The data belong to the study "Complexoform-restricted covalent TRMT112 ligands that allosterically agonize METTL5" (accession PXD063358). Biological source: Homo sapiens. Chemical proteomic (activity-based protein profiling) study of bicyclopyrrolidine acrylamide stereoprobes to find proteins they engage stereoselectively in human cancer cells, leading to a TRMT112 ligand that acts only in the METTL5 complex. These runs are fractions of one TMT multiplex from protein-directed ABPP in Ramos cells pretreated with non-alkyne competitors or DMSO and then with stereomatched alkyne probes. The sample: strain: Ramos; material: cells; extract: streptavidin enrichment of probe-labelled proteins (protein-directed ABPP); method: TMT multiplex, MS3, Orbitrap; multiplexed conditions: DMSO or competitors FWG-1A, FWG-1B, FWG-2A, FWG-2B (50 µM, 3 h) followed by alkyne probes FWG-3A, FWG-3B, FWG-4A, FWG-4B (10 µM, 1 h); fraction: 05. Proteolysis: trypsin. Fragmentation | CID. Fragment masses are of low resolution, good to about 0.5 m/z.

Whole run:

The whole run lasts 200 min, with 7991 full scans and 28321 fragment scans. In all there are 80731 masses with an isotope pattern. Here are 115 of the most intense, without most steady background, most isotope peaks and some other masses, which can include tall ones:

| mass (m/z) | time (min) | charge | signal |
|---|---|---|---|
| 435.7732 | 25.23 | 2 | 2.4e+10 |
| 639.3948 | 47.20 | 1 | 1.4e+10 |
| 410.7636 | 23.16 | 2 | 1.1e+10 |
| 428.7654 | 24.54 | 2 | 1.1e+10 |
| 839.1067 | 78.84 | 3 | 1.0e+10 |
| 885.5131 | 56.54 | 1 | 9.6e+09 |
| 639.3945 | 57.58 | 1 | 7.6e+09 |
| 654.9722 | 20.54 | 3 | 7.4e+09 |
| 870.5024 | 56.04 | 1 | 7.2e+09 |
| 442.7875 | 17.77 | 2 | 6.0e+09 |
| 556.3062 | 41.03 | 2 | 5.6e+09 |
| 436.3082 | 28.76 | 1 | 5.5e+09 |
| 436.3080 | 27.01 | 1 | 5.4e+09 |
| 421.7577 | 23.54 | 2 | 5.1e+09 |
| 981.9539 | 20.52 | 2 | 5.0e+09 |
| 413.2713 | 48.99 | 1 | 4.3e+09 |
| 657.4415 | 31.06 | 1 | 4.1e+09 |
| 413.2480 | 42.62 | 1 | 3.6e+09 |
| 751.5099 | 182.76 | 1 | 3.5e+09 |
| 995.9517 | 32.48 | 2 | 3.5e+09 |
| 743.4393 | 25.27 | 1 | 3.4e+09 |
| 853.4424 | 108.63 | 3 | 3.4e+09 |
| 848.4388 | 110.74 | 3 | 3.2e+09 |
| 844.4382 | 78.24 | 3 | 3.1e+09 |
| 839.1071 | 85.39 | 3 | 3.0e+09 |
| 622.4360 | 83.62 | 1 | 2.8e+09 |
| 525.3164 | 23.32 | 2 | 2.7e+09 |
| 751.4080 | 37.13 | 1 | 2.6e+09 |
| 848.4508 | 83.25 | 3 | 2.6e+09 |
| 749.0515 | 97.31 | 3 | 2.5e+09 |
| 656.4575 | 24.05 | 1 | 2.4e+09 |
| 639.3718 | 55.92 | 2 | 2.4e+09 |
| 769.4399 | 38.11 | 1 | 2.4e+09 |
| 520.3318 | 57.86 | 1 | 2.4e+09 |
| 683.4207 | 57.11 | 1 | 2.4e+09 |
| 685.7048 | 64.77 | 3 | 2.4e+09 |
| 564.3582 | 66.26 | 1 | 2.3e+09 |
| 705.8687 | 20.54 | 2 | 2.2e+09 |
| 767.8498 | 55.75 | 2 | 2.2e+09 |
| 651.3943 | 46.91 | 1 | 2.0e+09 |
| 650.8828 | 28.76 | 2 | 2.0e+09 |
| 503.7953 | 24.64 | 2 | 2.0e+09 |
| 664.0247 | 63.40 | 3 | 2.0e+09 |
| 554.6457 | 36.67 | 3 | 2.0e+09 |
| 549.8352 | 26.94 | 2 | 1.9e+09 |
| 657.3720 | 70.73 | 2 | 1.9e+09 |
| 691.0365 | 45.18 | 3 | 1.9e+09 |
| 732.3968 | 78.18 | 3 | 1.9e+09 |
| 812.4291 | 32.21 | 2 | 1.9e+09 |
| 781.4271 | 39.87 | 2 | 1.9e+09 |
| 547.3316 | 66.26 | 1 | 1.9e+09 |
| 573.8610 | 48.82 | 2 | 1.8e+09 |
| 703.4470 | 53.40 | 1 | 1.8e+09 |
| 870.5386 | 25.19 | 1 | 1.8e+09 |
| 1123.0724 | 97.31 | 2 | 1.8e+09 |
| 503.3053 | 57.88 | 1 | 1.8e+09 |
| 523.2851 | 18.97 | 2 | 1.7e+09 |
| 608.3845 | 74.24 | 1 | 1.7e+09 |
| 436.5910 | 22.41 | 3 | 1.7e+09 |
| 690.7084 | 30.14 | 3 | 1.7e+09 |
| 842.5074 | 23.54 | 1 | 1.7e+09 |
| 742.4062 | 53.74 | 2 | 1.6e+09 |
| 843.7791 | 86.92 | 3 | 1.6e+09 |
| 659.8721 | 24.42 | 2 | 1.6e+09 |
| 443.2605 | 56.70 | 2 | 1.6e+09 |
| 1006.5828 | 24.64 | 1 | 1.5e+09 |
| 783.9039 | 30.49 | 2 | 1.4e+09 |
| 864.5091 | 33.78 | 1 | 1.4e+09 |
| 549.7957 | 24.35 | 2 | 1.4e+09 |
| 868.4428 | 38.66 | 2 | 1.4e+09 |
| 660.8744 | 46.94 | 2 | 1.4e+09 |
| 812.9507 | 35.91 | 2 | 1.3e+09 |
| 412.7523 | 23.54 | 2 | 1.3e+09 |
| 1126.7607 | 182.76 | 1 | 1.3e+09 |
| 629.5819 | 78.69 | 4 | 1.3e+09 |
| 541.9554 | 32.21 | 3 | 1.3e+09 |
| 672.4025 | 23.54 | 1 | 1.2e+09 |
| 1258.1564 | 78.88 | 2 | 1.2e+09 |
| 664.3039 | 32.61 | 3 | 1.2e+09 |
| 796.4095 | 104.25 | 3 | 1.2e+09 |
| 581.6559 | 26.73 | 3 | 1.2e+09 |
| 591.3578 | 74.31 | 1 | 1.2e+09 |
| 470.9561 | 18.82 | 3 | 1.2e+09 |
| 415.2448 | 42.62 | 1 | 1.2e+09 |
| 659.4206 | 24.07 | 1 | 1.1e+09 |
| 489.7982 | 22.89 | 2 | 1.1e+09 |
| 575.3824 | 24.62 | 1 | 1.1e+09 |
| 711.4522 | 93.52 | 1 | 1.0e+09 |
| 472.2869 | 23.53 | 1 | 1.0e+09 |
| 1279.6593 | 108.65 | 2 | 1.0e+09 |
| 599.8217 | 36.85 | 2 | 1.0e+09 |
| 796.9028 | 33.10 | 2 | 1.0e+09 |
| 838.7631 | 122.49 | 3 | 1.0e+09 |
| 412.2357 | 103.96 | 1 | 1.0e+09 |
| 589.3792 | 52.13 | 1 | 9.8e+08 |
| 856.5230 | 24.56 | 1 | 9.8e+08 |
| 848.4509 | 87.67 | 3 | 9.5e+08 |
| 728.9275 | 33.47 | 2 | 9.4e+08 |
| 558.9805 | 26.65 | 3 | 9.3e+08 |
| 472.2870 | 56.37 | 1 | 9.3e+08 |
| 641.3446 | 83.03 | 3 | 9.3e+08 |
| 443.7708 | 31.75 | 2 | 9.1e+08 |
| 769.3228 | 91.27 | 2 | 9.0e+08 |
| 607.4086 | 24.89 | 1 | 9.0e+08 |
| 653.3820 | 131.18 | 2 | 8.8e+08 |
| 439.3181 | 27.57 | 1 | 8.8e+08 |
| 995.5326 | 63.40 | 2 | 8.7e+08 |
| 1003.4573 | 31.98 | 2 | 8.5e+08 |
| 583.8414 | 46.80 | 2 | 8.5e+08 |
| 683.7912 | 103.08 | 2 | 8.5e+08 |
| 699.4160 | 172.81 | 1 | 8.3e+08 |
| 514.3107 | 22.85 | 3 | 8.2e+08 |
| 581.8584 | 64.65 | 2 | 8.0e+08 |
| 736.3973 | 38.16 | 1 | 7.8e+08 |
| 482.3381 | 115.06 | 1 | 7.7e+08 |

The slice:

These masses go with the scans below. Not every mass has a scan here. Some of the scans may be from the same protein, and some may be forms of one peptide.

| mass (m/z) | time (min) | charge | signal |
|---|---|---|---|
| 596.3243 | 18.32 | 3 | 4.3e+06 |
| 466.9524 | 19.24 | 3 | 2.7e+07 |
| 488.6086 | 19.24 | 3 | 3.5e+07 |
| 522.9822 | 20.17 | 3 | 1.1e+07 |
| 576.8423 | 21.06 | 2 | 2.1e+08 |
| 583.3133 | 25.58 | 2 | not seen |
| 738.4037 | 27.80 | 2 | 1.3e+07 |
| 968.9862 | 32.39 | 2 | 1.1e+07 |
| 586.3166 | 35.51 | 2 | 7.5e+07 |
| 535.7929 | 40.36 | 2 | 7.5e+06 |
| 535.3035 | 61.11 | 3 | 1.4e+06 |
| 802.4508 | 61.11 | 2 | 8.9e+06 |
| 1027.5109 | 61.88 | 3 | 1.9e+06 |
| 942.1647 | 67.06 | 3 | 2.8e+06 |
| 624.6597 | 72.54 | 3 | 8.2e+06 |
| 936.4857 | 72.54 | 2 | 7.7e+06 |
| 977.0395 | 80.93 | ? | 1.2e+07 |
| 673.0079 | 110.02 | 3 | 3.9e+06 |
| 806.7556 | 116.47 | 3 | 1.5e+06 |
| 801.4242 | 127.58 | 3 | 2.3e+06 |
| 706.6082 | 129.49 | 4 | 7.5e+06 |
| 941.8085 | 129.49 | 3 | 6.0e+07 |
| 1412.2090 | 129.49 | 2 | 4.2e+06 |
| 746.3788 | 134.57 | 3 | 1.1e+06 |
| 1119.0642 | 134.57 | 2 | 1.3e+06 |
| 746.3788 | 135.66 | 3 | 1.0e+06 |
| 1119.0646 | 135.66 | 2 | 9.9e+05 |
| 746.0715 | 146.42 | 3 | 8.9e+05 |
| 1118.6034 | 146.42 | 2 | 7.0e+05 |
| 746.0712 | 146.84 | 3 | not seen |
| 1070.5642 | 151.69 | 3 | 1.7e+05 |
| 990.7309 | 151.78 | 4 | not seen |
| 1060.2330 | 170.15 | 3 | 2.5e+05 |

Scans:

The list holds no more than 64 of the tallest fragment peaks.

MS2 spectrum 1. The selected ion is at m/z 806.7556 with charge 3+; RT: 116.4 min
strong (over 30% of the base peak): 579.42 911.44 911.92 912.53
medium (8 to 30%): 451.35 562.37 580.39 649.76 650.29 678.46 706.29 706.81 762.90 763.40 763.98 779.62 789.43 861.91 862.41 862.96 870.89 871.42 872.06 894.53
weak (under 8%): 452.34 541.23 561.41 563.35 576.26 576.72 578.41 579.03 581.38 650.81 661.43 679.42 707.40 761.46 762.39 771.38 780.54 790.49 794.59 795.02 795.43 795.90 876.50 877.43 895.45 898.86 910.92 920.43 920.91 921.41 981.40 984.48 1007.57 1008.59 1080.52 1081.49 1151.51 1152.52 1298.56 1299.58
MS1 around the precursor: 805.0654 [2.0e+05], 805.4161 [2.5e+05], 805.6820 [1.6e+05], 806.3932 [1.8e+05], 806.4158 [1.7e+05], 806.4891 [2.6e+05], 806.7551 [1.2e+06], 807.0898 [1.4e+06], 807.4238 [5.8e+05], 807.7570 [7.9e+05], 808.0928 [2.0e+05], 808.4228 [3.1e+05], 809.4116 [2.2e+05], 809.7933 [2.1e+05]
Peak annotations:
- y1, 451.35
- y2, 579.42
- y3, 678.46
- y4, 779.62
- y5, 894.53
- b6, 981.40
- b7, 1080.52
- b8, 1151.51
- b8²⁺, 576.26
- b9, 1298.56
- b9²⁺, 649.76
- b10²⁺, 706.81
- b11²⁺, 762.90
- b13²⁺, 870.89
- b14²⁺, 920.43
- b15²⁺, 984.48
- y2-NH3, 562.37
- y4-H2O, 761.46
- y5-H2O, 876.50
- b13-H2O²⁺, 861.91
- b14-H2O²⁺, 911.92
- y1 isotope, 452.34
- y2-NH3 isotope, 563.35
- y3 isotope, 679.42
- y4 isotope, 780.54
- y5-H2O isotope, 877.43
- y5 isotope, 895.45
- b7 isotope, 1081.49
- b8 isotope, 1152.52
- b9 isotope, 1299.58
ID: (tmtpro)-TDSDEEVAM(ox)LLDTVQK(tmtpro)
Est. probability: 0.99
Not ruled out: none
Source protein: Condensin-2 complex subunit G2 (NCAPG2, Q86XI2)

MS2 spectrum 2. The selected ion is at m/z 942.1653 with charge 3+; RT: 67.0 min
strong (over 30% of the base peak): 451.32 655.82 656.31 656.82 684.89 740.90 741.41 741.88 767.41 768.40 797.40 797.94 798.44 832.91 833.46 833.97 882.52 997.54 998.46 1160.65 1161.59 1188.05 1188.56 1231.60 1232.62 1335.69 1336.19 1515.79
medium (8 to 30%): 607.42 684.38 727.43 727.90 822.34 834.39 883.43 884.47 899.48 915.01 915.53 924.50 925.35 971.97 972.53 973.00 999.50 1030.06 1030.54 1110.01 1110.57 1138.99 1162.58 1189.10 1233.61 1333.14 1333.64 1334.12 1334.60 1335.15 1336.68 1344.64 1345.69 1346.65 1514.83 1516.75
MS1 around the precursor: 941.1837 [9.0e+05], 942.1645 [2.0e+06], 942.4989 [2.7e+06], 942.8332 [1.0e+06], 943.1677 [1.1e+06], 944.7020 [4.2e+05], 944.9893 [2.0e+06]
Peak annotations:
- y1, 451.32
- y3, 607.42
- y4, 767.41
- y5, 882.52
- y6, 997.54
- y7, 1160.65
- y8, 1231.60
- y9, 1344.64
- y11, 1514.83
- y14²⁺, 915.53
- b6²⁺, 655.82
- b7²⁺, 684.38
- b8²⁺, 741.41
- b9²⁺, 797.40
- b10²⁺, 833.46
- b12²⁺, 971.97
- b14²⁺, 1110.01
- b16²⁺, 1188.05
- y5 isotope, 883.43
ID: (tmtpro)-EK(tmtpro)EAEDGIIAYDDC(cam)GVK(tmtpro)
Est. probability: 0.99
Not ruled out: none
Source protein: Cold shock domain-containing protein E1 (CSDE1, O75534)

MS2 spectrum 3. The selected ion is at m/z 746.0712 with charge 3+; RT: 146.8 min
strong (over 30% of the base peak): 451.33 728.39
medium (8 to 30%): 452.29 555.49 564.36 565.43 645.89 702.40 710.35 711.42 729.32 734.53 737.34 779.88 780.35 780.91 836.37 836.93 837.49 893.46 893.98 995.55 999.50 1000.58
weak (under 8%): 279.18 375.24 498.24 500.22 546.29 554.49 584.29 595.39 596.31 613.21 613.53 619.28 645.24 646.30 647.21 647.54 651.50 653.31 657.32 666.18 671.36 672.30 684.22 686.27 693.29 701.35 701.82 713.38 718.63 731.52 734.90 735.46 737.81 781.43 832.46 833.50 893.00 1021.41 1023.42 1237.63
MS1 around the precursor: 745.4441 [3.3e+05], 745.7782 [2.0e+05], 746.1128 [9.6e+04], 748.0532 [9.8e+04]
Peak annotations:
- y3, 375.24
- y8²⁺, 451.33
- y9, 999.50
- y9²⁺, 500.22
- b5, 832.46
- b6, 995.55
- b8, 1237.63
- b4-H2O, 701.35
- b11-H2O²⁺, 779.88
- b12-H2O²⁺, 837.49
- y9 isotope, 1000.58
ID: (tmtpro)-IGDELYLEPLEDGLSLR
Est. probability: 0.90
Not ruled out: none
Source protein: Cell cycle checkpoint control protein RAD9A (RAD9A, Q99638)

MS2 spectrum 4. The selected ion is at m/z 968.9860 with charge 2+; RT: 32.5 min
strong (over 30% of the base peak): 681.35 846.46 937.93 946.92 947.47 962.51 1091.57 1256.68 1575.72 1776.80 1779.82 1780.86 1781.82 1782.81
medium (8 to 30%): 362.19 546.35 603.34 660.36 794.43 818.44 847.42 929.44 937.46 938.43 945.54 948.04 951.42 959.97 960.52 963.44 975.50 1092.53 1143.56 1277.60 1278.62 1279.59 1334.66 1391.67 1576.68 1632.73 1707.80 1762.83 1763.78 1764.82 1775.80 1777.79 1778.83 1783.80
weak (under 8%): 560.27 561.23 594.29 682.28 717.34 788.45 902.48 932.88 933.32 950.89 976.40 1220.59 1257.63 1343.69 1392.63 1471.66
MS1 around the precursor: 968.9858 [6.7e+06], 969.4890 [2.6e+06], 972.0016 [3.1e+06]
Peak annotations:
- y4, 594.29
- y5, 681.35
- y6, 794.43
- y8, 962.51
- y9, 1091.57
- y10, 1220.59
- y11, 1277.60
- y12, 1334.66
- y13, 1391.67
- y15, 1575.72
- y15²⁺, 788.45
- b1, 362.19
- b3, 546.35
- b4, 603.34
- b5, 660.36
- b6, 717.34
- b7, 846.46
- b8, 975.50
- b10, 1143.56
- b11, 1256.68
- b12, 1343.69
- b13, 1471.66
- b15, 1762.83
- y8-NH3, 945.54
- a7, 818.44
- parent-H2O²⁺, 959.97
- y5 isotope, 682.28
- y8 isotope, 963.44
- b8 isotope, 976.40
- y9 isotope, 1092.53
- b11 isotope, 1257.63
- y13 isotope, 1392.63
- y15 isotope, 1576.68
- b15 isotope, 1763.78
ID: (tmtpro)-GPSGGGEEPALSQYQR
Est. probability: 0.99
Not ruled out: none
Source protein: Nuclear pore complex protein Nup88 (NUP88, Q99567)

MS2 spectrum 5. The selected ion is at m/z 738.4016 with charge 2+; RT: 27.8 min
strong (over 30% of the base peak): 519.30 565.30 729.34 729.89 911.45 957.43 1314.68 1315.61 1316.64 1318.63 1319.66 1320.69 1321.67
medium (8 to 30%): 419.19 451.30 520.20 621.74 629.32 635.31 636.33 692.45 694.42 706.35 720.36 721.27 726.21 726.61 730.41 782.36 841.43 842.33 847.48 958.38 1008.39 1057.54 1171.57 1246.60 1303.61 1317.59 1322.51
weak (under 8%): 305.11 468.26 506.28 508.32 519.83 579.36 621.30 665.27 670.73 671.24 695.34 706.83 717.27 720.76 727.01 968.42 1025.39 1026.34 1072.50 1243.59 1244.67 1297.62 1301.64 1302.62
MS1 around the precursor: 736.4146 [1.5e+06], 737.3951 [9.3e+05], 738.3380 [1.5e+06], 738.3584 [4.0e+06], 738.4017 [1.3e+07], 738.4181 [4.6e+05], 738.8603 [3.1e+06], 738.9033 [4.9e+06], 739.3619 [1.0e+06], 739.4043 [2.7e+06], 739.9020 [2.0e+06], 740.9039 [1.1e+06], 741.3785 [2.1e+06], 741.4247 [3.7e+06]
Peak annotations:
- y1, 451.30
- y2, 508.32
- y3, 565.30
- y4, 694.42
- y5, 841.43
- y7, 1057.54
- b1, 419.19
- b2, 506.28
- b3, 635.31
- b4, 782.36
- b5, 911.45
- b6, 968.42
- b7, 1025.39
- b7-NH3, 1008.39
- parent-H2O²⁺, 729.34
- b3 isotope, 636.33
- y4 isotope, 695.34
- y5 isotope, 842.33
ID: (tmtpro)-NSEFEGGK(tmtpro)
Est. probability: 0.99
Not ruled out: none
Source protein: Nuclear pore complex protein Nup88 (NUP88, Q99567)

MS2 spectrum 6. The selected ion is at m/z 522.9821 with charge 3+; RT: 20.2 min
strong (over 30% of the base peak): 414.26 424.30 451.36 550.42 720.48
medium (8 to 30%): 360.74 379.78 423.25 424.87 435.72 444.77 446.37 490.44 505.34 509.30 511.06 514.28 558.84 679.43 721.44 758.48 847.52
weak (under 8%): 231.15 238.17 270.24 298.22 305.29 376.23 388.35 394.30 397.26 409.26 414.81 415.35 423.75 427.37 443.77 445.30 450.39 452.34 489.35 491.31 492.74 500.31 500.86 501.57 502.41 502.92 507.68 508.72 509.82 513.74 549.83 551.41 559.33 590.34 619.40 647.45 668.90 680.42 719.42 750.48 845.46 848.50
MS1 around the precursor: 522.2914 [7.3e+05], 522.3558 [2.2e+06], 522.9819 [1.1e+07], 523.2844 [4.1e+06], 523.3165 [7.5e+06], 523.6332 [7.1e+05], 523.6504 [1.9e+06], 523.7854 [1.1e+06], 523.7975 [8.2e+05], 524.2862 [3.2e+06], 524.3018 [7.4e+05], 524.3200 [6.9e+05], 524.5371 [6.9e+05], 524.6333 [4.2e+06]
Peak annotations:
- y1, 451.36
- y2, 550.42
- y3, 679.43
- y4, 750.48
- y5, 847.52
- y5²⁺, 424.30
- y7²⁺, 668.90
- y7³⁺, 446.37
- b2, 231.15
- b4, 720.48
- b4²⁺, 360.74
- b5²⁺, 409.26
- b6²⁺, 444.77
- b7²⁺, 509.30
- b8²⁺, 558.84
- b6-H2O²⁺, 435.72
- y1 isotope, 452.34
- y2 isotope, 551.41
- y3 isotope, 680.42
- b4 isotope, 721.44
- y5 isotope, 848.50
ID: TEGK(tmtpro)PAEVK(tmtpro)
Est. probability: 0.99
Not ruled out: none
Source protein: Microtubule-associated protein 4 (MAP4, P27816)

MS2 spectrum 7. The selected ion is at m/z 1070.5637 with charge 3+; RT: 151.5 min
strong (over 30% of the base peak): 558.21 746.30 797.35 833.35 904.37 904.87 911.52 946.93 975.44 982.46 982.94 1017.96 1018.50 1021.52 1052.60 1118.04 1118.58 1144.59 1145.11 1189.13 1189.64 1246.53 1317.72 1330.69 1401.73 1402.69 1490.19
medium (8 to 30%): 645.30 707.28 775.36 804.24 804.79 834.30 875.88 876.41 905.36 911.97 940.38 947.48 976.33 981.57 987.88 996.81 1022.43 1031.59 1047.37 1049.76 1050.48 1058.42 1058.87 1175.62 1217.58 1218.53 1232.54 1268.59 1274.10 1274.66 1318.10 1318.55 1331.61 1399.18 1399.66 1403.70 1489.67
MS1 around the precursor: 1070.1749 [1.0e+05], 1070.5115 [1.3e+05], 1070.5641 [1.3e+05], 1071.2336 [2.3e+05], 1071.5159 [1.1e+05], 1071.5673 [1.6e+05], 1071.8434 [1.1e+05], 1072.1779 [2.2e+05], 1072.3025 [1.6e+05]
Peak annotations:
- y4, 558.21
- y5, 645.30
- y6, 746.30
- y7, 833.35
- y8, 904.37
- y9, 975.44
- y11, 1175.62
- y12, 1246.53
- b17²⁺, 875.88
- b18²⁺, 911.52
- b19²⁺, 946.93
- b20²⁺, 982.46
- b21²⁺, 1017.96
- b23²⁺, 1118.04
- b25²⁺, 1189.13
- b26²⁺, 1232.54
- b30²⁺, 1490.19
- y10-H2O, 1058.42
- b29-H2O²⁺, 1399.18
- y13 or b28-H2O²⁺, 1317.72
- y7 isotope, 834.30
- y9 isotope, 976.33
ID: (tmtpro)-HLLPTSGAAATAAAAAAAAAAVTAASTSYYGR
Est. probability: 0.90
Not ruled out: none
Source protein: RNA-binding protein 4 (RBM4, Q9BWF3)

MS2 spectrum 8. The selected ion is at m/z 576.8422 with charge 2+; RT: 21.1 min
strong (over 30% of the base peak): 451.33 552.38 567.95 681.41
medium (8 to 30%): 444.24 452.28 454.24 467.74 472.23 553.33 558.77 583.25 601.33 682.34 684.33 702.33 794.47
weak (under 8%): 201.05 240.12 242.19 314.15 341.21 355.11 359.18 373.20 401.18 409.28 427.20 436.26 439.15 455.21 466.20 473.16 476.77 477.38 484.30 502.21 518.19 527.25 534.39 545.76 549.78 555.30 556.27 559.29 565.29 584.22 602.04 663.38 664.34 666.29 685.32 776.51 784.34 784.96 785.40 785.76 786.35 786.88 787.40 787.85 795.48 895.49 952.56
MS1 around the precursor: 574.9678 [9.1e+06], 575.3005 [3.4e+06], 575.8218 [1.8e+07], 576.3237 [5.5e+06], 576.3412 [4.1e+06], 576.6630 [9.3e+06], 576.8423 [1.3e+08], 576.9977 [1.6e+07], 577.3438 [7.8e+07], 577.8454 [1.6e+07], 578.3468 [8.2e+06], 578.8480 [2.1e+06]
Peak annotations:
- y1, 451.33
- y2, 552.38
- y3, 681.41
- y4, 794.47
- y5, 895.49
- y6, 952.56
- y6²⁺, 476.77
- b2, 201.05
- b4, 359.18
- b5, 472.23
- b6, 601.33
- b7, 702.33
- y2-H2O, 534.39
- y3-H2O, 663.38
- y4-H2O, 776.51
- y6-H2O²⁺, 467.74
- b3-H2O, 240.12
- b4-H2O, 341.21
- b5-H2O, 454.24
- b6-H2O, 583.25
- b7-H2O, 684.33
- a5, 444.24
- parent-H2O²⁺, 567.95
- y1 isotope, 452.28
- b5-H2O isotope, 455.21
- b5 isotope, 473.16
- y2 isotope, 553.33
- b6-H2O isotope, 584.22
- y3 isotope, 682.34
- b7-H2O isotope, 685.32
- y4 isotope, 795.48
ID: VTGTLETK(tmtpro)
Est. probability: 0.99
Not ruled out: none
Source protein: Non-selective voltage-gated ion channel VDAC2 (VDAC2, P45880)

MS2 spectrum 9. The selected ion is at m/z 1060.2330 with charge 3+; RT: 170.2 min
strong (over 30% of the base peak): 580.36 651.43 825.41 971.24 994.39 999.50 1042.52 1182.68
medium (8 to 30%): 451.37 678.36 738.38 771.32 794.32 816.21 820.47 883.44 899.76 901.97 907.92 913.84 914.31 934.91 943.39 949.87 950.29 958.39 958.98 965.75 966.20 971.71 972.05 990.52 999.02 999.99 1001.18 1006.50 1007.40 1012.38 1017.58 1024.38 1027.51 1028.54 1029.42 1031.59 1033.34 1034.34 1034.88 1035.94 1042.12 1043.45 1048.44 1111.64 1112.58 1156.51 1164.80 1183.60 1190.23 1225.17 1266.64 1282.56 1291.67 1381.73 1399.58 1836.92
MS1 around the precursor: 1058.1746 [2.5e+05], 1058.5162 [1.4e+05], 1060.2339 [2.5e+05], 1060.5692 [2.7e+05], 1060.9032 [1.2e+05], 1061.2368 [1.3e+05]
Peak annotations:
- y1, 451.37
- y2, 580.36
- y3, 651.43
- y4, 738.38
- y5, 825.41
- y14²⁺, 899.76
- y15²⁺, 934.91
- y16²⁺, 999.50
- y17²⁺, 1034.88
- b8, 883.44
- b10, 1111.64
- b11, 1182.68
- b13, 1381.73
- b17, 1836.92
- b19²⁺, 1006.50
- b10 isotope, 1112.58
- b11 isotope, 1183.60
ID: DLVLLSEIEVAQANDIISSTEISSAEK(tmtpro)
Est. probability: 0.90
Not ruled out: none
Source protein: Microtubule-associated protein 4 (MAP4, P27816)

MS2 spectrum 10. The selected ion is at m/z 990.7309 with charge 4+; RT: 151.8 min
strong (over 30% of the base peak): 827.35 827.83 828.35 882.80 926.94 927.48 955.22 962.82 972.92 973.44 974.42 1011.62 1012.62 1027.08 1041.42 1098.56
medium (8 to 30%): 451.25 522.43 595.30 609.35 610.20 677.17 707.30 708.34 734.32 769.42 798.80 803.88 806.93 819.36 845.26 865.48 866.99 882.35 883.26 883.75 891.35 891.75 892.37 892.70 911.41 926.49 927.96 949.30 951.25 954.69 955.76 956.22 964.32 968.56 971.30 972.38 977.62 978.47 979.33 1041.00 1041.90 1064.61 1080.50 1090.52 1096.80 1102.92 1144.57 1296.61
Peak annotations:
- y1, 451.25
- y3, 595.30
- y6, 962.82
- y14²⁺, 926.94
- y16²⁺, 1041.42
- y23³⁺, 955.22
- y25³⁺, 1027.08
- b7, 769.42
- b9, 1011.62
- b10, 1098.56
- b8-NH3, 865.48
- b16²⁺ or y13²⁺, 891.35
- y17²⁺ or b20²⁺, 1090.52
ID: NLLTDVLLESPVDGWQVVEAQGEDNM(ox)ETEHGSK(tmtpro)
Est. probability: 0.85
Not ruled out: none
Source protein: Condensin-2 complex subunit G2 (NCAPG2, Q86XI2)

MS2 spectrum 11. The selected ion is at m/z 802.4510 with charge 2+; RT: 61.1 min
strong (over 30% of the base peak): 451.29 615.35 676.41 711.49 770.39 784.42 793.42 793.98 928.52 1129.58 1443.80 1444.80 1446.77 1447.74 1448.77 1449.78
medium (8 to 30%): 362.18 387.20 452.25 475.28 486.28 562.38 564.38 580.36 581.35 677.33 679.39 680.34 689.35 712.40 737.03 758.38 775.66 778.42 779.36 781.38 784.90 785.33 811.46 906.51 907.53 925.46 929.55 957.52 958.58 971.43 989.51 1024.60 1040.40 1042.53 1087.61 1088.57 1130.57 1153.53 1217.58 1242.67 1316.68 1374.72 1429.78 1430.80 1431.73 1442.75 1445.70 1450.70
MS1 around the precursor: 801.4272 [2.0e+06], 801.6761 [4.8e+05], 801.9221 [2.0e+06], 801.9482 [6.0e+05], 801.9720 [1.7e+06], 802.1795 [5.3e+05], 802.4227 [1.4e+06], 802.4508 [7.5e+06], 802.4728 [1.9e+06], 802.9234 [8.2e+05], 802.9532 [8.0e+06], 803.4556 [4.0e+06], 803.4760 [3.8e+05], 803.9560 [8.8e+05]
Peak annotations:
- y3, 387.20
- y5, 615.35
- y8, 928.52
- y9, 1042.53
- y10, 1129.58
- y11, 1242.67
- b1, 362.18
- b2, 475.28
- b3, 562.38
- b4, 676.41
- b7, 989.51
- b8, 1088.57
- b9, 1217.58
- b10, 1316.68
- b11, 1429.78
- b7-H2O, 971.43
- parent-H2O²⁺, 793.42
- b4 isotope, 677.33
- y8 isotope, 929.55
- y10 isotope, 1130.57
- b11 isotope, 1430.80
ID: (tmtpro)-GLSNPSEVEVLR
Est. probability: 0.99
Not ruled out: none
Source protein: Retinoic acid receptor RXR-beta (RXRB, P28702)

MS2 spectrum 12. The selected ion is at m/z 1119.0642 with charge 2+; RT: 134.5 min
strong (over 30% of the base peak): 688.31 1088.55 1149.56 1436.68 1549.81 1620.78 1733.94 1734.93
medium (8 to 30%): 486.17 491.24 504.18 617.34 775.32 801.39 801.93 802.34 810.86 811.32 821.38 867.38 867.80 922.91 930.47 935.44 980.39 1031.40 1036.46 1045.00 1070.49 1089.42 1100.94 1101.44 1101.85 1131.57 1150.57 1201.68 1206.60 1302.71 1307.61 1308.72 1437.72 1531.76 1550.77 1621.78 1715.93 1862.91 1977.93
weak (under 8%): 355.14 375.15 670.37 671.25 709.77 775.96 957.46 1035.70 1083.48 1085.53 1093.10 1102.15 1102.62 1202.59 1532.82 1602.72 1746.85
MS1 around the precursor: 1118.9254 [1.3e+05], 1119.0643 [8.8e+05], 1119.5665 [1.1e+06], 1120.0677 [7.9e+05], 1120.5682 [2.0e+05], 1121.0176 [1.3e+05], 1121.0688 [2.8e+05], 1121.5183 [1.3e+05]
Peak annotations:
- y3, 375.15
- y4, 504.18
- y5, 617.34
- y6, 688.31
- y7, 801.39
- y8, 930.47
- y9, 1031.40
- y10, 1088.55
- y11, 1201.68
- y12, 1302.71
- y14, 1531.76
- y16, 1746.85
- b1, 491.24
- b4, 821.38
- b5, 935.44
- b6, 1036.46
- b7, 1149.56
- b8, 1206.60
- b9, 1307.61
- b10, 1436.68
- b11, 1549.81
- b12, 1620.78
- b13, 1733.94
- b14, 1862.91
- b15, 1977.93
- y4-H2O, 486.17
- y6-H2O, 670.37
- y10-H2O, 1070.49
- b7-H2O, 1131.57
- b12-H2O, 1602.72
- b13-H2O, 1715.93
- y10 isotope, 1089.42
- b7 isotope, 1150.57
- y11 isotope, 1202.59
- b9 isotope, 1308.72
- b10 isotope, 1437.72
- b11 isotope, 1550.77
- b12 isotope, 1621.78
- b13 isotope, 1734.93
ID: (tmtpro)-WNTDNTLGTEIAIEDQI
Est. probability: 0.99
Not ruled out: none
Source protein: Non-selective voltage-gated ion channel VDAC2 (VDAC2, P45880)

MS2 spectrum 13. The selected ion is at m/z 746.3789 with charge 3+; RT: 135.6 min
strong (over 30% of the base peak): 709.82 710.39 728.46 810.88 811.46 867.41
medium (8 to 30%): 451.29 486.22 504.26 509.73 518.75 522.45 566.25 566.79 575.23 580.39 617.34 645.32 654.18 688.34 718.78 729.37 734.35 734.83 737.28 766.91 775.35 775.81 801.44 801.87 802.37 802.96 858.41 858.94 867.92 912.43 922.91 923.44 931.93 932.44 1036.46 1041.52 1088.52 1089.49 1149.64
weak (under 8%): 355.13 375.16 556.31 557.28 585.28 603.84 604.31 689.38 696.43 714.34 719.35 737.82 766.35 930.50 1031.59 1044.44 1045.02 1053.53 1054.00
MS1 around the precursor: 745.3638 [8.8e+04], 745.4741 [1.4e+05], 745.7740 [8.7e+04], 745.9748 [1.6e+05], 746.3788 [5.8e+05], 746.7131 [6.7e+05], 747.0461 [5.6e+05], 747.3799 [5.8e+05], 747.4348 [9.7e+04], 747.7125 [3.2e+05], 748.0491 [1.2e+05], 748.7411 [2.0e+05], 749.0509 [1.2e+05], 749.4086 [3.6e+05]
The same neutral mass as scan 12, at another charge. The peaks in common include that scan's y3, y4, y5, y6, y7, y8, y9 and y10.
Peak annotations:
- y3, 375.16
- y4, 504.26
- y5, 617.34
- y6, 688.34
- y7, 801.44
- y8, 930.50
- y9, 1031.59
- y10, 1088.52
- b6, 1036.46
- b7, 1149.64
- b8²⁺, 603.84
- b10²⁺, 718.78
- b11²⁺, 775.35
- b12²⁺, 810.88
- b13²⁺, 867.41
- b14²⁺, 931.93
- b16²⁺, 1053.53
- y4-H2O, 486.22
- y8-H2O, 912.43
- b9-H2O²⁺, 645.32
- b10-H2O²⁺, 709.82
- b12-H2O²⁺, 801.87
- b16-H2O²⁺, 1044.44
- y10 isotope, 1089.49
ID: (tmtpro)-WNTDNTLGTEIAIEDQI
Est. probability: 0.90
Not ruled out: none
Source protein: Non-selective voltage-gated ion channel VDAC2 (VDAC2, P45880)

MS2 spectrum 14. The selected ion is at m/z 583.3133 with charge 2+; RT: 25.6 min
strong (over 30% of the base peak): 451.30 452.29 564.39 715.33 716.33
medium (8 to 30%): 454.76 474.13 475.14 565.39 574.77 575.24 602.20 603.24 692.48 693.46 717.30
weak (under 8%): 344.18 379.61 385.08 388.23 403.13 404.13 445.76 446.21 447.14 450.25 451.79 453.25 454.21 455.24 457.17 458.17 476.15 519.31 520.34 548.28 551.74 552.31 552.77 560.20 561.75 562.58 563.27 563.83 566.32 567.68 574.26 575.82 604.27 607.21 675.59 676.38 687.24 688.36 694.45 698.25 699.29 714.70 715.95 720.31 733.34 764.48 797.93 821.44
Peak annotations: -
ID: not identified

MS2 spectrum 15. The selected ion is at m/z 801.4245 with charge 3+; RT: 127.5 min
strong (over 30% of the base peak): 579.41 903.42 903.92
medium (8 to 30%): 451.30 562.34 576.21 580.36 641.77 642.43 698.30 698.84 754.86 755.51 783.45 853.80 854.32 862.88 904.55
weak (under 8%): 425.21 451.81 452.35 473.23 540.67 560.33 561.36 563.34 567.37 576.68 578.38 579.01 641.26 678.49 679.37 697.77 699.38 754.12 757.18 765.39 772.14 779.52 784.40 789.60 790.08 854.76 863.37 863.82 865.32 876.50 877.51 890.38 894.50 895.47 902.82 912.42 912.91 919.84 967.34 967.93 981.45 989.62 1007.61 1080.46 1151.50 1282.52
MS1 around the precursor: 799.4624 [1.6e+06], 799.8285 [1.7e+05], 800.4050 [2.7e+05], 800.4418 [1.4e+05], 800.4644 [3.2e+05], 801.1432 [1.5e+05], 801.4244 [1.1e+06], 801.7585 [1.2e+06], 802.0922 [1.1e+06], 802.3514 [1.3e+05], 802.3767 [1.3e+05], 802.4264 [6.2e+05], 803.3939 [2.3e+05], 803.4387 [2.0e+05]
Against scan 1, the neutral mass is about 15.99 Da lighter. Recurring here: that scan's b7, b8, b8²⁺, y1, y2, y3, y4 and y5. Moved by the same mass, divided by the ion's charge: that scan's b9 to 1282.52, b9²⁺ to 641.77, b11²⁺ to 754.86, b13²⁺ to 862.88, b14²⁺ to 912.42.
Peak annotations:
- y1, 451.30
- y2, 579.41
- y3, 678.49
- y4, 779.52
- y5, 894.50
- y6, 1007.61
- b7, 1080.46
- b8, 1151.50
- b8²⁺, 576.21
- b9, 1282.52
- b9²⁺, 641.77
- b10²⁺, 698.30
- b11²⁺, 754.86
- b13²⁺, 862.88
- b14²⁺, 912.42
- y2-NH3, 562.34
- y5-H2O, 876.50
- b13-H2O²⁺, 853.80
- b14-H2O²⁺, 903.42
- y2-NH3 isotope, 563.34
- y3 isotope, 679.37
- y5-H2O isotope, 877.51
- y5 isotope, 895.47
ID: (tmtpro)-TDSDEEVAMLLDTVQK(tmtpro)
Est. probability: 0.99
Not ruled out: none
Source protein: Condensin-2 complex subunit G2 (NCAPG2, Q86XI2)

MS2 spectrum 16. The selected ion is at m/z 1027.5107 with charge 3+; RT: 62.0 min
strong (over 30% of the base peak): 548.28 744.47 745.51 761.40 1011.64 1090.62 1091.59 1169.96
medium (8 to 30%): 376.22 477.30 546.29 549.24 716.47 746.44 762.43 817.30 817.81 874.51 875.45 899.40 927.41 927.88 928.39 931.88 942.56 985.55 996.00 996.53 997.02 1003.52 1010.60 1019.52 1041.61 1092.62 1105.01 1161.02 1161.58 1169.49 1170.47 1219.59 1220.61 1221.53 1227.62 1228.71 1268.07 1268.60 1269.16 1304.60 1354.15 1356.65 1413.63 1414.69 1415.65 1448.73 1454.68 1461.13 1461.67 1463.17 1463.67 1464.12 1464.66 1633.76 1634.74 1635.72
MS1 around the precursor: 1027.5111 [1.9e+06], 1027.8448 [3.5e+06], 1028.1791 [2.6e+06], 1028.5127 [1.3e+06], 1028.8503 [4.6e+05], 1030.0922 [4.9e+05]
Peak annotations:
- y6, 546.29
- y8, 761.40
- y9, 874.51
- y10, 1003.52
- y11, 1090.62
- y12, 1219.59
- y13, 1356.65
- y14, 1413.63
- y16, 1633.76
- y16²⁺, 817.30
- y17²⁺, 899.40
- y18²⁺, 927.88
- b1, 376.22
- b2, 477.30
- b3, 548.28
- b5, 744.47
- b7, 942.56
- b8, 1041.61
- b10, 1227.62
- b17²⁺, 996.00
- b22²⁺, 1268.07
- y10-H2O, 985.55
- y20-H2O²⁺, 1011.64
- a5, 716.47
- b3 isotope, 549.24
- b5 isotope, 745.51
- y8 isotope, 762.43
- y11 isotope, 1091.59
ID: (tmtpro)-ATAPVPTVGEGYGYGHESELSQASAAAR
Est. probability: 0.99
Not ruled out: none
Source protein: RNA-binding protein 4 (RBM4, Q9BWF3)

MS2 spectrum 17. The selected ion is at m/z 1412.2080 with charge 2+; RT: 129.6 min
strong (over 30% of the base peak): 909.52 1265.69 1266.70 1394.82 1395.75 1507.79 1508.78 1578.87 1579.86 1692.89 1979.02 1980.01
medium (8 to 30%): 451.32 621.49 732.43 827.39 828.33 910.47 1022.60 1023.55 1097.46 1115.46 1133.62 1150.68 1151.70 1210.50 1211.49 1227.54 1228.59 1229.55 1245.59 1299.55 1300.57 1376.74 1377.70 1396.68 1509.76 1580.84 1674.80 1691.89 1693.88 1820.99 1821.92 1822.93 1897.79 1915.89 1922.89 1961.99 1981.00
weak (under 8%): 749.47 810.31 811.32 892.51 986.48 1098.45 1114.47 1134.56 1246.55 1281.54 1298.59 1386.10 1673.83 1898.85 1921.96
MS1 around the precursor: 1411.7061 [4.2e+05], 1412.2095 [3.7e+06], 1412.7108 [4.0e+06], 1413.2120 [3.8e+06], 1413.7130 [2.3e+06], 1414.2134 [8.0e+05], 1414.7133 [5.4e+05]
Peak annotations:
- y1, 451.32
- y3, 621.49
- y4, 749.47
- y5, 909.52
- y6, 1022.60
- y7, 1150.68
- y8, 1265.69
- y9, 1394.82
- y10, 1507.79
- y11, 1578.87
- y12, 1691.89
- y13, 1820.99
- y14, 1921.96
- y15, 1979.02
- b11, 1245.59
- b15, 1673.83
- y5-NH3, 892.51
- y7-NH3, 1133.62
- y9-H2O, 1376.74
- y9-NH3, 1377.70
- y15-NH3, 1961.99
- b7-H2O, 827.39
- b7-NH3, 828.33
- b9-NH3, 986.48
- b10-H2O, 1114.47
- b10-NH3, 1115.46
- b11-H2O, 1227.54
- b11-NH3, 1228.59
- b12-H2O, 1298.59
- b12-NH3, 1299.55
- y4-NH3 or b6, 732.43
- y5 isotope, 910.47
- y6 isotope, 1023.55
- y7-NH3 isotope, 1134.56
- y7 isotope, 1151.70
- b11-NH3 isotope, 1229.55
- b11 isotope, 1246.55
- y8 isotope, 1266.70
- b12-NH3 isotope, 1300.57
- y9 isotope, 1395.75
- y14 isotope, 1922.89
ID: WNTDNTLGTEIAIEDQIC(cam)QGLK(tmtpro)
Est. probability: 0.99
Not ruled out: none
Source protein: Non-selective voltage-gated ion channel VDAC2 (VDAC2, P45880)

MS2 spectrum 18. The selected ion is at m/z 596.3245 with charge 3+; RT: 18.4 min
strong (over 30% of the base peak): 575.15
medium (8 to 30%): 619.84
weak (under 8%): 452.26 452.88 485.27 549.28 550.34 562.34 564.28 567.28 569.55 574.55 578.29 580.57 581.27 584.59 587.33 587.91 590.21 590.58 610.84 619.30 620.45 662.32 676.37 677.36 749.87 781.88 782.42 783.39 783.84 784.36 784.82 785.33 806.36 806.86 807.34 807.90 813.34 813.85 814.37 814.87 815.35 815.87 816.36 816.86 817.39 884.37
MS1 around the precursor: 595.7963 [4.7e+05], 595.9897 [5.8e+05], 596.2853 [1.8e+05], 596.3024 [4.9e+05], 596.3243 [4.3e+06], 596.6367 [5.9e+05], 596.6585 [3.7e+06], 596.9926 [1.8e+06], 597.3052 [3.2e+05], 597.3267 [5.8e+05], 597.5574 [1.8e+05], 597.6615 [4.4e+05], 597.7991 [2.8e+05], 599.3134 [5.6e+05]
Peak annotations:
- y4, 549.28
- b4²⁺, 562.34
- b5²⁺, 619.84
- y4 isotope, 550.34
ID: (tmtpro)-EK(tmtpro)QEDIM(ox)NR
Est. probability: 0.90
Not ruled out: none
Source protein: Nuclear pore complex protein Nup88 (NUP88, Q99567)

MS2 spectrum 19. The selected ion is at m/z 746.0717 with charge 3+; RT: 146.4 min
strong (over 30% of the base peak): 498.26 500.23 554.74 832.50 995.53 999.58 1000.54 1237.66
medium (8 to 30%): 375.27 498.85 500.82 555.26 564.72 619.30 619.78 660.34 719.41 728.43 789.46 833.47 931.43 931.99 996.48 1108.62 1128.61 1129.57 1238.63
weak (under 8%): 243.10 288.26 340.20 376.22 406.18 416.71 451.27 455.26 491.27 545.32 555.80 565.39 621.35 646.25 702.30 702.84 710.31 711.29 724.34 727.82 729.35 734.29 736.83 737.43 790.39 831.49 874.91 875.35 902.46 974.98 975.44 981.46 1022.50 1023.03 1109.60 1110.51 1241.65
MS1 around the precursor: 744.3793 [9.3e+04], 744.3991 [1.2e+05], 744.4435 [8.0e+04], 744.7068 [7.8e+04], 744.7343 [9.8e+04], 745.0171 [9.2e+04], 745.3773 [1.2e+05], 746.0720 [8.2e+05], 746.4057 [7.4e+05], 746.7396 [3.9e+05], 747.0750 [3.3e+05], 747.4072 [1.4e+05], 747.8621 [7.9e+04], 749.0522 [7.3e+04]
Same precursor as scan 3 and at about the same time. Shared peaks include that scan's b5, b6, b8, y3, y9 and y9²⁺.
Peak annotations:
- y2, 288.26
- y3, 375.27
- y5, 545.32
- y6, 660.34
- y7, 789.46
- y8, 902.46
- y9, 999.58
- y9²⁺, 500.23
- y10, 1128.61
- y10²⁺, 564.72
- y11, 1241.65
- y11²⁺, 621.35
- y12²⁺, 702.84
- b4, 719.41
- b5, 832.50
- b6, 995.53
- b6²⁺, 498.26
- b7, 1108.62
- b7²⁺, 554.74
- b8, 1237.66
- b8²⁺, 619.30
- b10²⁺, 724.34
- b13²⁺, 874.91
- b14²⁺, 931.43
- b15²⁺, 974.98
- y9-H2O²⁺, 491.27
- y3 isotope, 376.22
- y7 isotope, 790.39
- b5 isotope, 833.47
- b6 isotope, 996.48
- y9 isotope, 1000.54
- b7 isotope, 1109.60
- y10 isotope, 1129.57
- b8 isotope, 1238.63
ID: (tmtpro)-IGDELYLEPLEDGLSLR
Est. probability: 0.99
Not ruled out: none
Source protein: Cell cycle checkpoint control protein RAD9A (RAD9A, Q99638)

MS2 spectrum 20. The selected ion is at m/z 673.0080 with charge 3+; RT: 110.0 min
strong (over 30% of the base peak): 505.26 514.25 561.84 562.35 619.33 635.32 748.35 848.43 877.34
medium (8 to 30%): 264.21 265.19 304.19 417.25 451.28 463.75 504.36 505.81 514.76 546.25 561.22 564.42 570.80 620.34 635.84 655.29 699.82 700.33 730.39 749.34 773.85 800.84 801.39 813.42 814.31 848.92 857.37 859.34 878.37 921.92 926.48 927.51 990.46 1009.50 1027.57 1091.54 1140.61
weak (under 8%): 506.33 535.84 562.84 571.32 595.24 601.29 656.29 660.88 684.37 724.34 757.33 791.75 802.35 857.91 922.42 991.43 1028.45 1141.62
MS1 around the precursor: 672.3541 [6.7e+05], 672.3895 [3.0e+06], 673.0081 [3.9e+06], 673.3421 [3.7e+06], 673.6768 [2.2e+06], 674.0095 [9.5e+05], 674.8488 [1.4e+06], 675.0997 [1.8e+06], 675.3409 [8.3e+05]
Peak annotations:
- y2, 304.19
- y3, 417.25
- y4, 504.36
- y5, 619.33
- y6, 748.35
- y7, 877.34
- y8, 990.46
- y9, 1091.54
- y9²⁺, 546.25
- b3, 684.37
- b4, 813.42
- b5, 926.48
- b6, 1027.57
- b6²⁺, 514.25
- b7, 1140.61
- b7²⁺, 570.80
- b8²⁺, 635.32
- b9²⁺, 699.82
- b10²⁺, 757.33
- b11²⁺, 800.84
- b12²⁺, 857.37
- b13²⁺, 921.92
- y5-H2O, 601.29
- y6-H2O, 730.39
- y7-H2O, 859.34
- b6-H2O, 1009.50
- b7-H2O²⁺, 561.84
- b12-H2O²⁺, 848.43
- y5 isotope, 620.34
- y6 isotope, 749.34
- b4 isotope, 814.31
- y7 isotope, 878.37
- b5 isotope, 927.51
- y8 isotope, 991.43
- b6 isotope, 1028.45
- b7 isotope, 1141.62
ID: (tmtpro)-TFMEITLEEDSIER
Est. probability: 0.99
Not ruled out: none
Source protein: Condensin-2 complex subunit G2 (NCAPG2, Q86XI2)

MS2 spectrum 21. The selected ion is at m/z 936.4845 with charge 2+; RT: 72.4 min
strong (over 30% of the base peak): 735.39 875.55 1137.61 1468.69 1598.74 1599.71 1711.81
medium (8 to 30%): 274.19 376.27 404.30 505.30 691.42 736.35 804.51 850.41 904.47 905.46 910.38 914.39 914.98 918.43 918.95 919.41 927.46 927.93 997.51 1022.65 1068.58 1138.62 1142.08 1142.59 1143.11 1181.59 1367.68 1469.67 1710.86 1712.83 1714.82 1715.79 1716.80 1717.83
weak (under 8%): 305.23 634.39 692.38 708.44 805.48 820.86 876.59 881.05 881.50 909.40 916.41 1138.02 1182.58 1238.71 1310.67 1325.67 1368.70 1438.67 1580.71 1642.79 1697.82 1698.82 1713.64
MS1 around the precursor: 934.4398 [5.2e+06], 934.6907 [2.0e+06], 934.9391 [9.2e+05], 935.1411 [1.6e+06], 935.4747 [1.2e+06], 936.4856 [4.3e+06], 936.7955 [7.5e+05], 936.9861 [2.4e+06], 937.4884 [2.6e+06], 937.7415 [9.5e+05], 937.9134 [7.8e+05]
Peak annotations:
- y2, 274.19
- y6, 634.39
- y7, 735.39
- y8, 850.41
- y9, 997.51
- y10, 1068.58
- y11, 1181.59
- y12, 1310.67
- y13, 1367.68
- y14, 1468.69
- b1, 404.30
- b2, 505.30
- b4, 691.42
- b5, 804.51
- b6, 875.55
- b7, 1022.65
- b8, 1137.61
- b9, 1238.71
- b10, 1325.67
- b13, 1598.74
- b14, 1697.82
- b13-H2O, 1580.71
- a1, 376.27
- parent-H2O²⁺, 927.46
- b4 isotope, 692.38
- y7 isotope, 736.35
- b5 isotope, 805.48
- b6 isotope, 876.59
- y11 isotope, 1182.58
- y13 isotope, 1368.70
- y14 isotope, 1469.67
- b13 isotope, 1599.71
- b14 isotope, 1698.82
ID: (tmtpro)-VTGELAFDTSSADVR
Est. probability: 0.99
Not ruled out: none
Source protein: Condensin-2 complex subunit G2 (NCAPG2, Q86XI2)

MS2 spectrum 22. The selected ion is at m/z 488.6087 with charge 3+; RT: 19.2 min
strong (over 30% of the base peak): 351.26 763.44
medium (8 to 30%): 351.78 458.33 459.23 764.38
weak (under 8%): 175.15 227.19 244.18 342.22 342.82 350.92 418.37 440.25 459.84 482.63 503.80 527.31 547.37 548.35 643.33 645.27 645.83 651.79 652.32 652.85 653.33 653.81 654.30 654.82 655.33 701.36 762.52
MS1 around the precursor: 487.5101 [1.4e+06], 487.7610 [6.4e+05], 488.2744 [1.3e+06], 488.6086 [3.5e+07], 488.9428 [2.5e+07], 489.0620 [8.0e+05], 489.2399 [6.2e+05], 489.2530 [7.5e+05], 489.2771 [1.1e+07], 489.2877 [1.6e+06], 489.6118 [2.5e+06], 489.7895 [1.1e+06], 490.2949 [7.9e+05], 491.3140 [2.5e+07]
Peak annotations:
- y4, 458.33
- y6²⁺, 351.26
- b2, 547.37
- b4, 763.44
- b9²⁺, 645.27
- y6-H2O²⁺, 342.22
- b2 isotope, 548.35
- b4 isotope, 764.38
ID: (tmtpro)-LETDSRPVSR
Est. probability: 0.99
Not ruled out: none
Source protein: Condensin-2 complex subunit G2 (NCAPG2, Q86XI2)

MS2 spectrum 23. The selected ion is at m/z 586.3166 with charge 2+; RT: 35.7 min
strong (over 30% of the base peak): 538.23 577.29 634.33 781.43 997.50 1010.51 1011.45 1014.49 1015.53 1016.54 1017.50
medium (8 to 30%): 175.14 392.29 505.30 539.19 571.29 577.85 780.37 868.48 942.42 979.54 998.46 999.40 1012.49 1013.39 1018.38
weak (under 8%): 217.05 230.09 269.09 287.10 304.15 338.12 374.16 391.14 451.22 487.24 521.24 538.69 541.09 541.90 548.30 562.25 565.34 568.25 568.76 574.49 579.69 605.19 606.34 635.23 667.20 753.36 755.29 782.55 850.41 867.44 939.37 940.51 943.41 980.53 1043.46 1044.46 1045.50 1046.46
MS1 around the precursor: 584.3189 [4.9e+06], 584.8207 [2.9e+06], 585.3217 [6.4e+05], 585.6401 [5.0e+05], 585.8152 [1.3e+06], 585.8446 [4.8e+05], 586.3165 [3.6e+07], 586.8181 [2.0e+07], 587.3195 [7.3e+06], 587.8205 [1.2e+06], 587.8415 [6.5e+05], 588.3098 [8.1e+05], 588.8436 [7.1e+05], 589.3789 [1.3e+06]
Peak annotations:
- y1, 175.14
- y2, 304.15
- y3, 391.14
- y4, 538.23
- y5, 667.20
- y6, 780.37
- b1, 392.29
- b2, 505.30
- b3, 634.33
- b4, 781.43
- b5, 868.48
- b6, 997.50
- y2-NH3, 287.10
- y3-NH3, 374.16
- y4-NH3, 521.24
- b2-H2O, 487.24
- b5-H2O, 850.41
- b6-H2O, 979.54
- a3, 606.34
- parent-H2O²⁺, 577.29
- b3 isotope, 635.23
- b4 isotope, 782.55
- b6-H2O isotope, 980.53
- b6 isotope, 998.46
ID: (tmtpro)-SLEFSER
Est. probability: 0.99
Not ruled out: none
Source protein: cAMP-dependent protein kinase type II-beta regulatory subunit (PRKAR2B, P31323)

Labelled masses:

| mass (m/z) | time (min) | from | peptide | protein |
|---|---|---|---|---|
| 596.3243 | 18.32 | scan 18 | (tmtpro)-EK(tmtpro)QEDIM(ox)NR | NUP88 |
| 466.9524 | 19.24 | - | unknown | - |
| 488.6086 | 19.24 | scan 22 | (tmtpro)-LETDSRPVSR | NCAPG2 |
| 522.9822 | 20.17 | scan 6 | TEGK(tmtpro)PAEVK(tmtpro) | MAP4 |
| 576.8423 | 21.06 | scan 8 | VTGTLETK(tmtpro) | VDAC2 |
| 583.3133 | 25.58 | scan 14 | unknown | - |
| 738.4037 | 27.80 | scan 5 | (tmtpro)-NSEFEGGK(tmtpro) | NUP88 |
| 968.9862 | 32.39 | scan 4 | (tmtpro)-GPSGGGEEPALSQYQR | NUP88 |
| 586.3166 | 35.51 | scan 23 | (tmtpro)-SLEFSER | PRKAR2B |
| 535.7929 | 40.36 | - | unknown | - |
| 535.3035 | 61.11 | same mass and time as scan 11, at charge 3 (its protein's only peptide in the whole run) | (tmtpro)-GLSNPSEVEVLR | RXRB (rests on one peptide) |
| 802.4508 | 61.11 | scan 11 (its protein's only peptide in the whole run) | (tmtpro)-GLSNPSEVEVLR | RXRB (rests on one peptide) |
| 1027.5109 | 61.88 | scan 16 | (tmtpro)-ATAPVPTVGEGYGYGHESELSQASAAAR | RBM4 |
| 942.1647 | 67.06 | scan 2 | (tmtpro)-EK(tmtpro)EAEDGIIAYDDC(cam)GVK(tmtpro) | CSDE1 |
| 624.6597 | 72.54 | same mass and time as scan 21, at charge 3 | (tmtpro)-VTGELAFDTSSADVR | NCAPG2 |
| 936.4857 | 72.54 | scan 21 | (tmtpro)-VTGELAFDTSSADVR | NCAPG2 |
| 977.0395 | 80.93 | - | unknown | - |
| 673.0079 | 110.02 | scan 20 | (tmtpro)-TFMEITLEEDSIER | NCAPG2 |
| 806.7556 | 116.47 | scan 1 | (tmtpro)-TDSDEEVAM(ox)LLDTVQK(tmtpro) | NCAPG2 |
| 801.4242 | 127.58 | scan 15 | (tmtpro)-TDSDEEVAMLLDTVQK(tmtpro) | NCAPG2 |
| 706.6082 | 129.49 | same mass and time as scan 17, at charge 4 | WNTDNTLGTEIAIEDQIC(cam)QGLK(tmtpro) | VDAC2 |
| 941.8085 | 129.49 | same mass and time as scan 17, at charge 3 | WNTDNTLGTEIAIEDQIC(cam)QGLK(tmtpro) | VDAC2 |
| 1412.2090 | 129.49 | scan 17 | WNTDNTLGTEIAIEDQIC(cam)QGLK(tmtpro) | VDAC2 |
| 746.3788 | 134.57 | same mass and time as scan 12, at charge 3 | (tmtpro)-WNTDNTLGTEIAIEDQI | VDAC2 |
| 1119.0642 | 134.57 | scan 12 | (tmtpro)-WNTDNTLGTEIAIEDQI | VDAC2 |
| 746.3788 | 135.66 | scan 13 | (tmtpro)-WNTDNTLGTEIAIEDQI | VDAC2 |
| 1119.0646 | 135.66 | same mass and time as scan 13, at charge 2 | (tmtpro)-WNTDNTLGTEIAIEDQI | VDAC2 |
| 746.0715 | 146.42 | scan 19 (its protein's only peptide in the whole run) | (tmtpro)-IGDELYLEPLEDGLSLR | RAD9A (rests on one peptide) |
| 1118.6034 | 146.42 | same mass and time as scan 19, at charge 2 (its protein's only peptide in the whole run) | (tmtpro)-IGDELYLEPLEDGLSLR | RAD9A (rests on one peptide) |
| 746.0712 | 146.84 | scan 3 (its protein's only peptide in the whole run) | (tmtpro)-IGDELYLEPLEDGLSLR | RAD9A (rests on one peptide) |
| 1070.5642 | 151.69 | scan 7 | (tmtpro)-HLLPTSGAAATAAAAAAAAAAVTAASTSYYGR | RBM4 |
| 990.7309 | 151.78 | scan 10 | NLLTDVLLESPVDGWQVVEAQGEDNM(ox)ETEHGSK(tmtpro) | NCAPG2 |
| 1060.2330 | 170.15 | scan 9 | DLVLLSEIEVAQANDIISSTEISSAEK(tmtpro) | MAP4 |

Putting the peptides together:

- Scans 1, 10, 15, 20, 21 and 22: 5 peptides of Condensin-2 complex subunit G2 (NCAPG2, Q86XI2). These scans cover residues 56-88, 423-437, 507-516, 941-956 and 1114-1127 of its 1143 residues.
- Scans 4, 5 and 18: 3 peptides of Nuclear pore complex protein Nup88 (NUP88, Q99567). These scans cover residues 85-100, 143-150 and 631-639 of its 741 residues.
- Scans 6 and 9: 2 peptides of Microtubule-associated protein 4 (MAP4, P27816). These scans cover residues 409-435 and 839-847 of its 1152 residues.
- Scans 7 and 16: 2 peptides of RNA-binding protein 4 (RBM4, Q9BWF3). These scans cover residues 275-306 and 314-341 of its 364 residues.
- Scans 8, 12, 13 and 17: 3 peptides of Non-selective voltage-gated ion channel VDAC2 (VDAC2, P45880). These scans cover residues 65-72 and 86-107 of its 294 residues.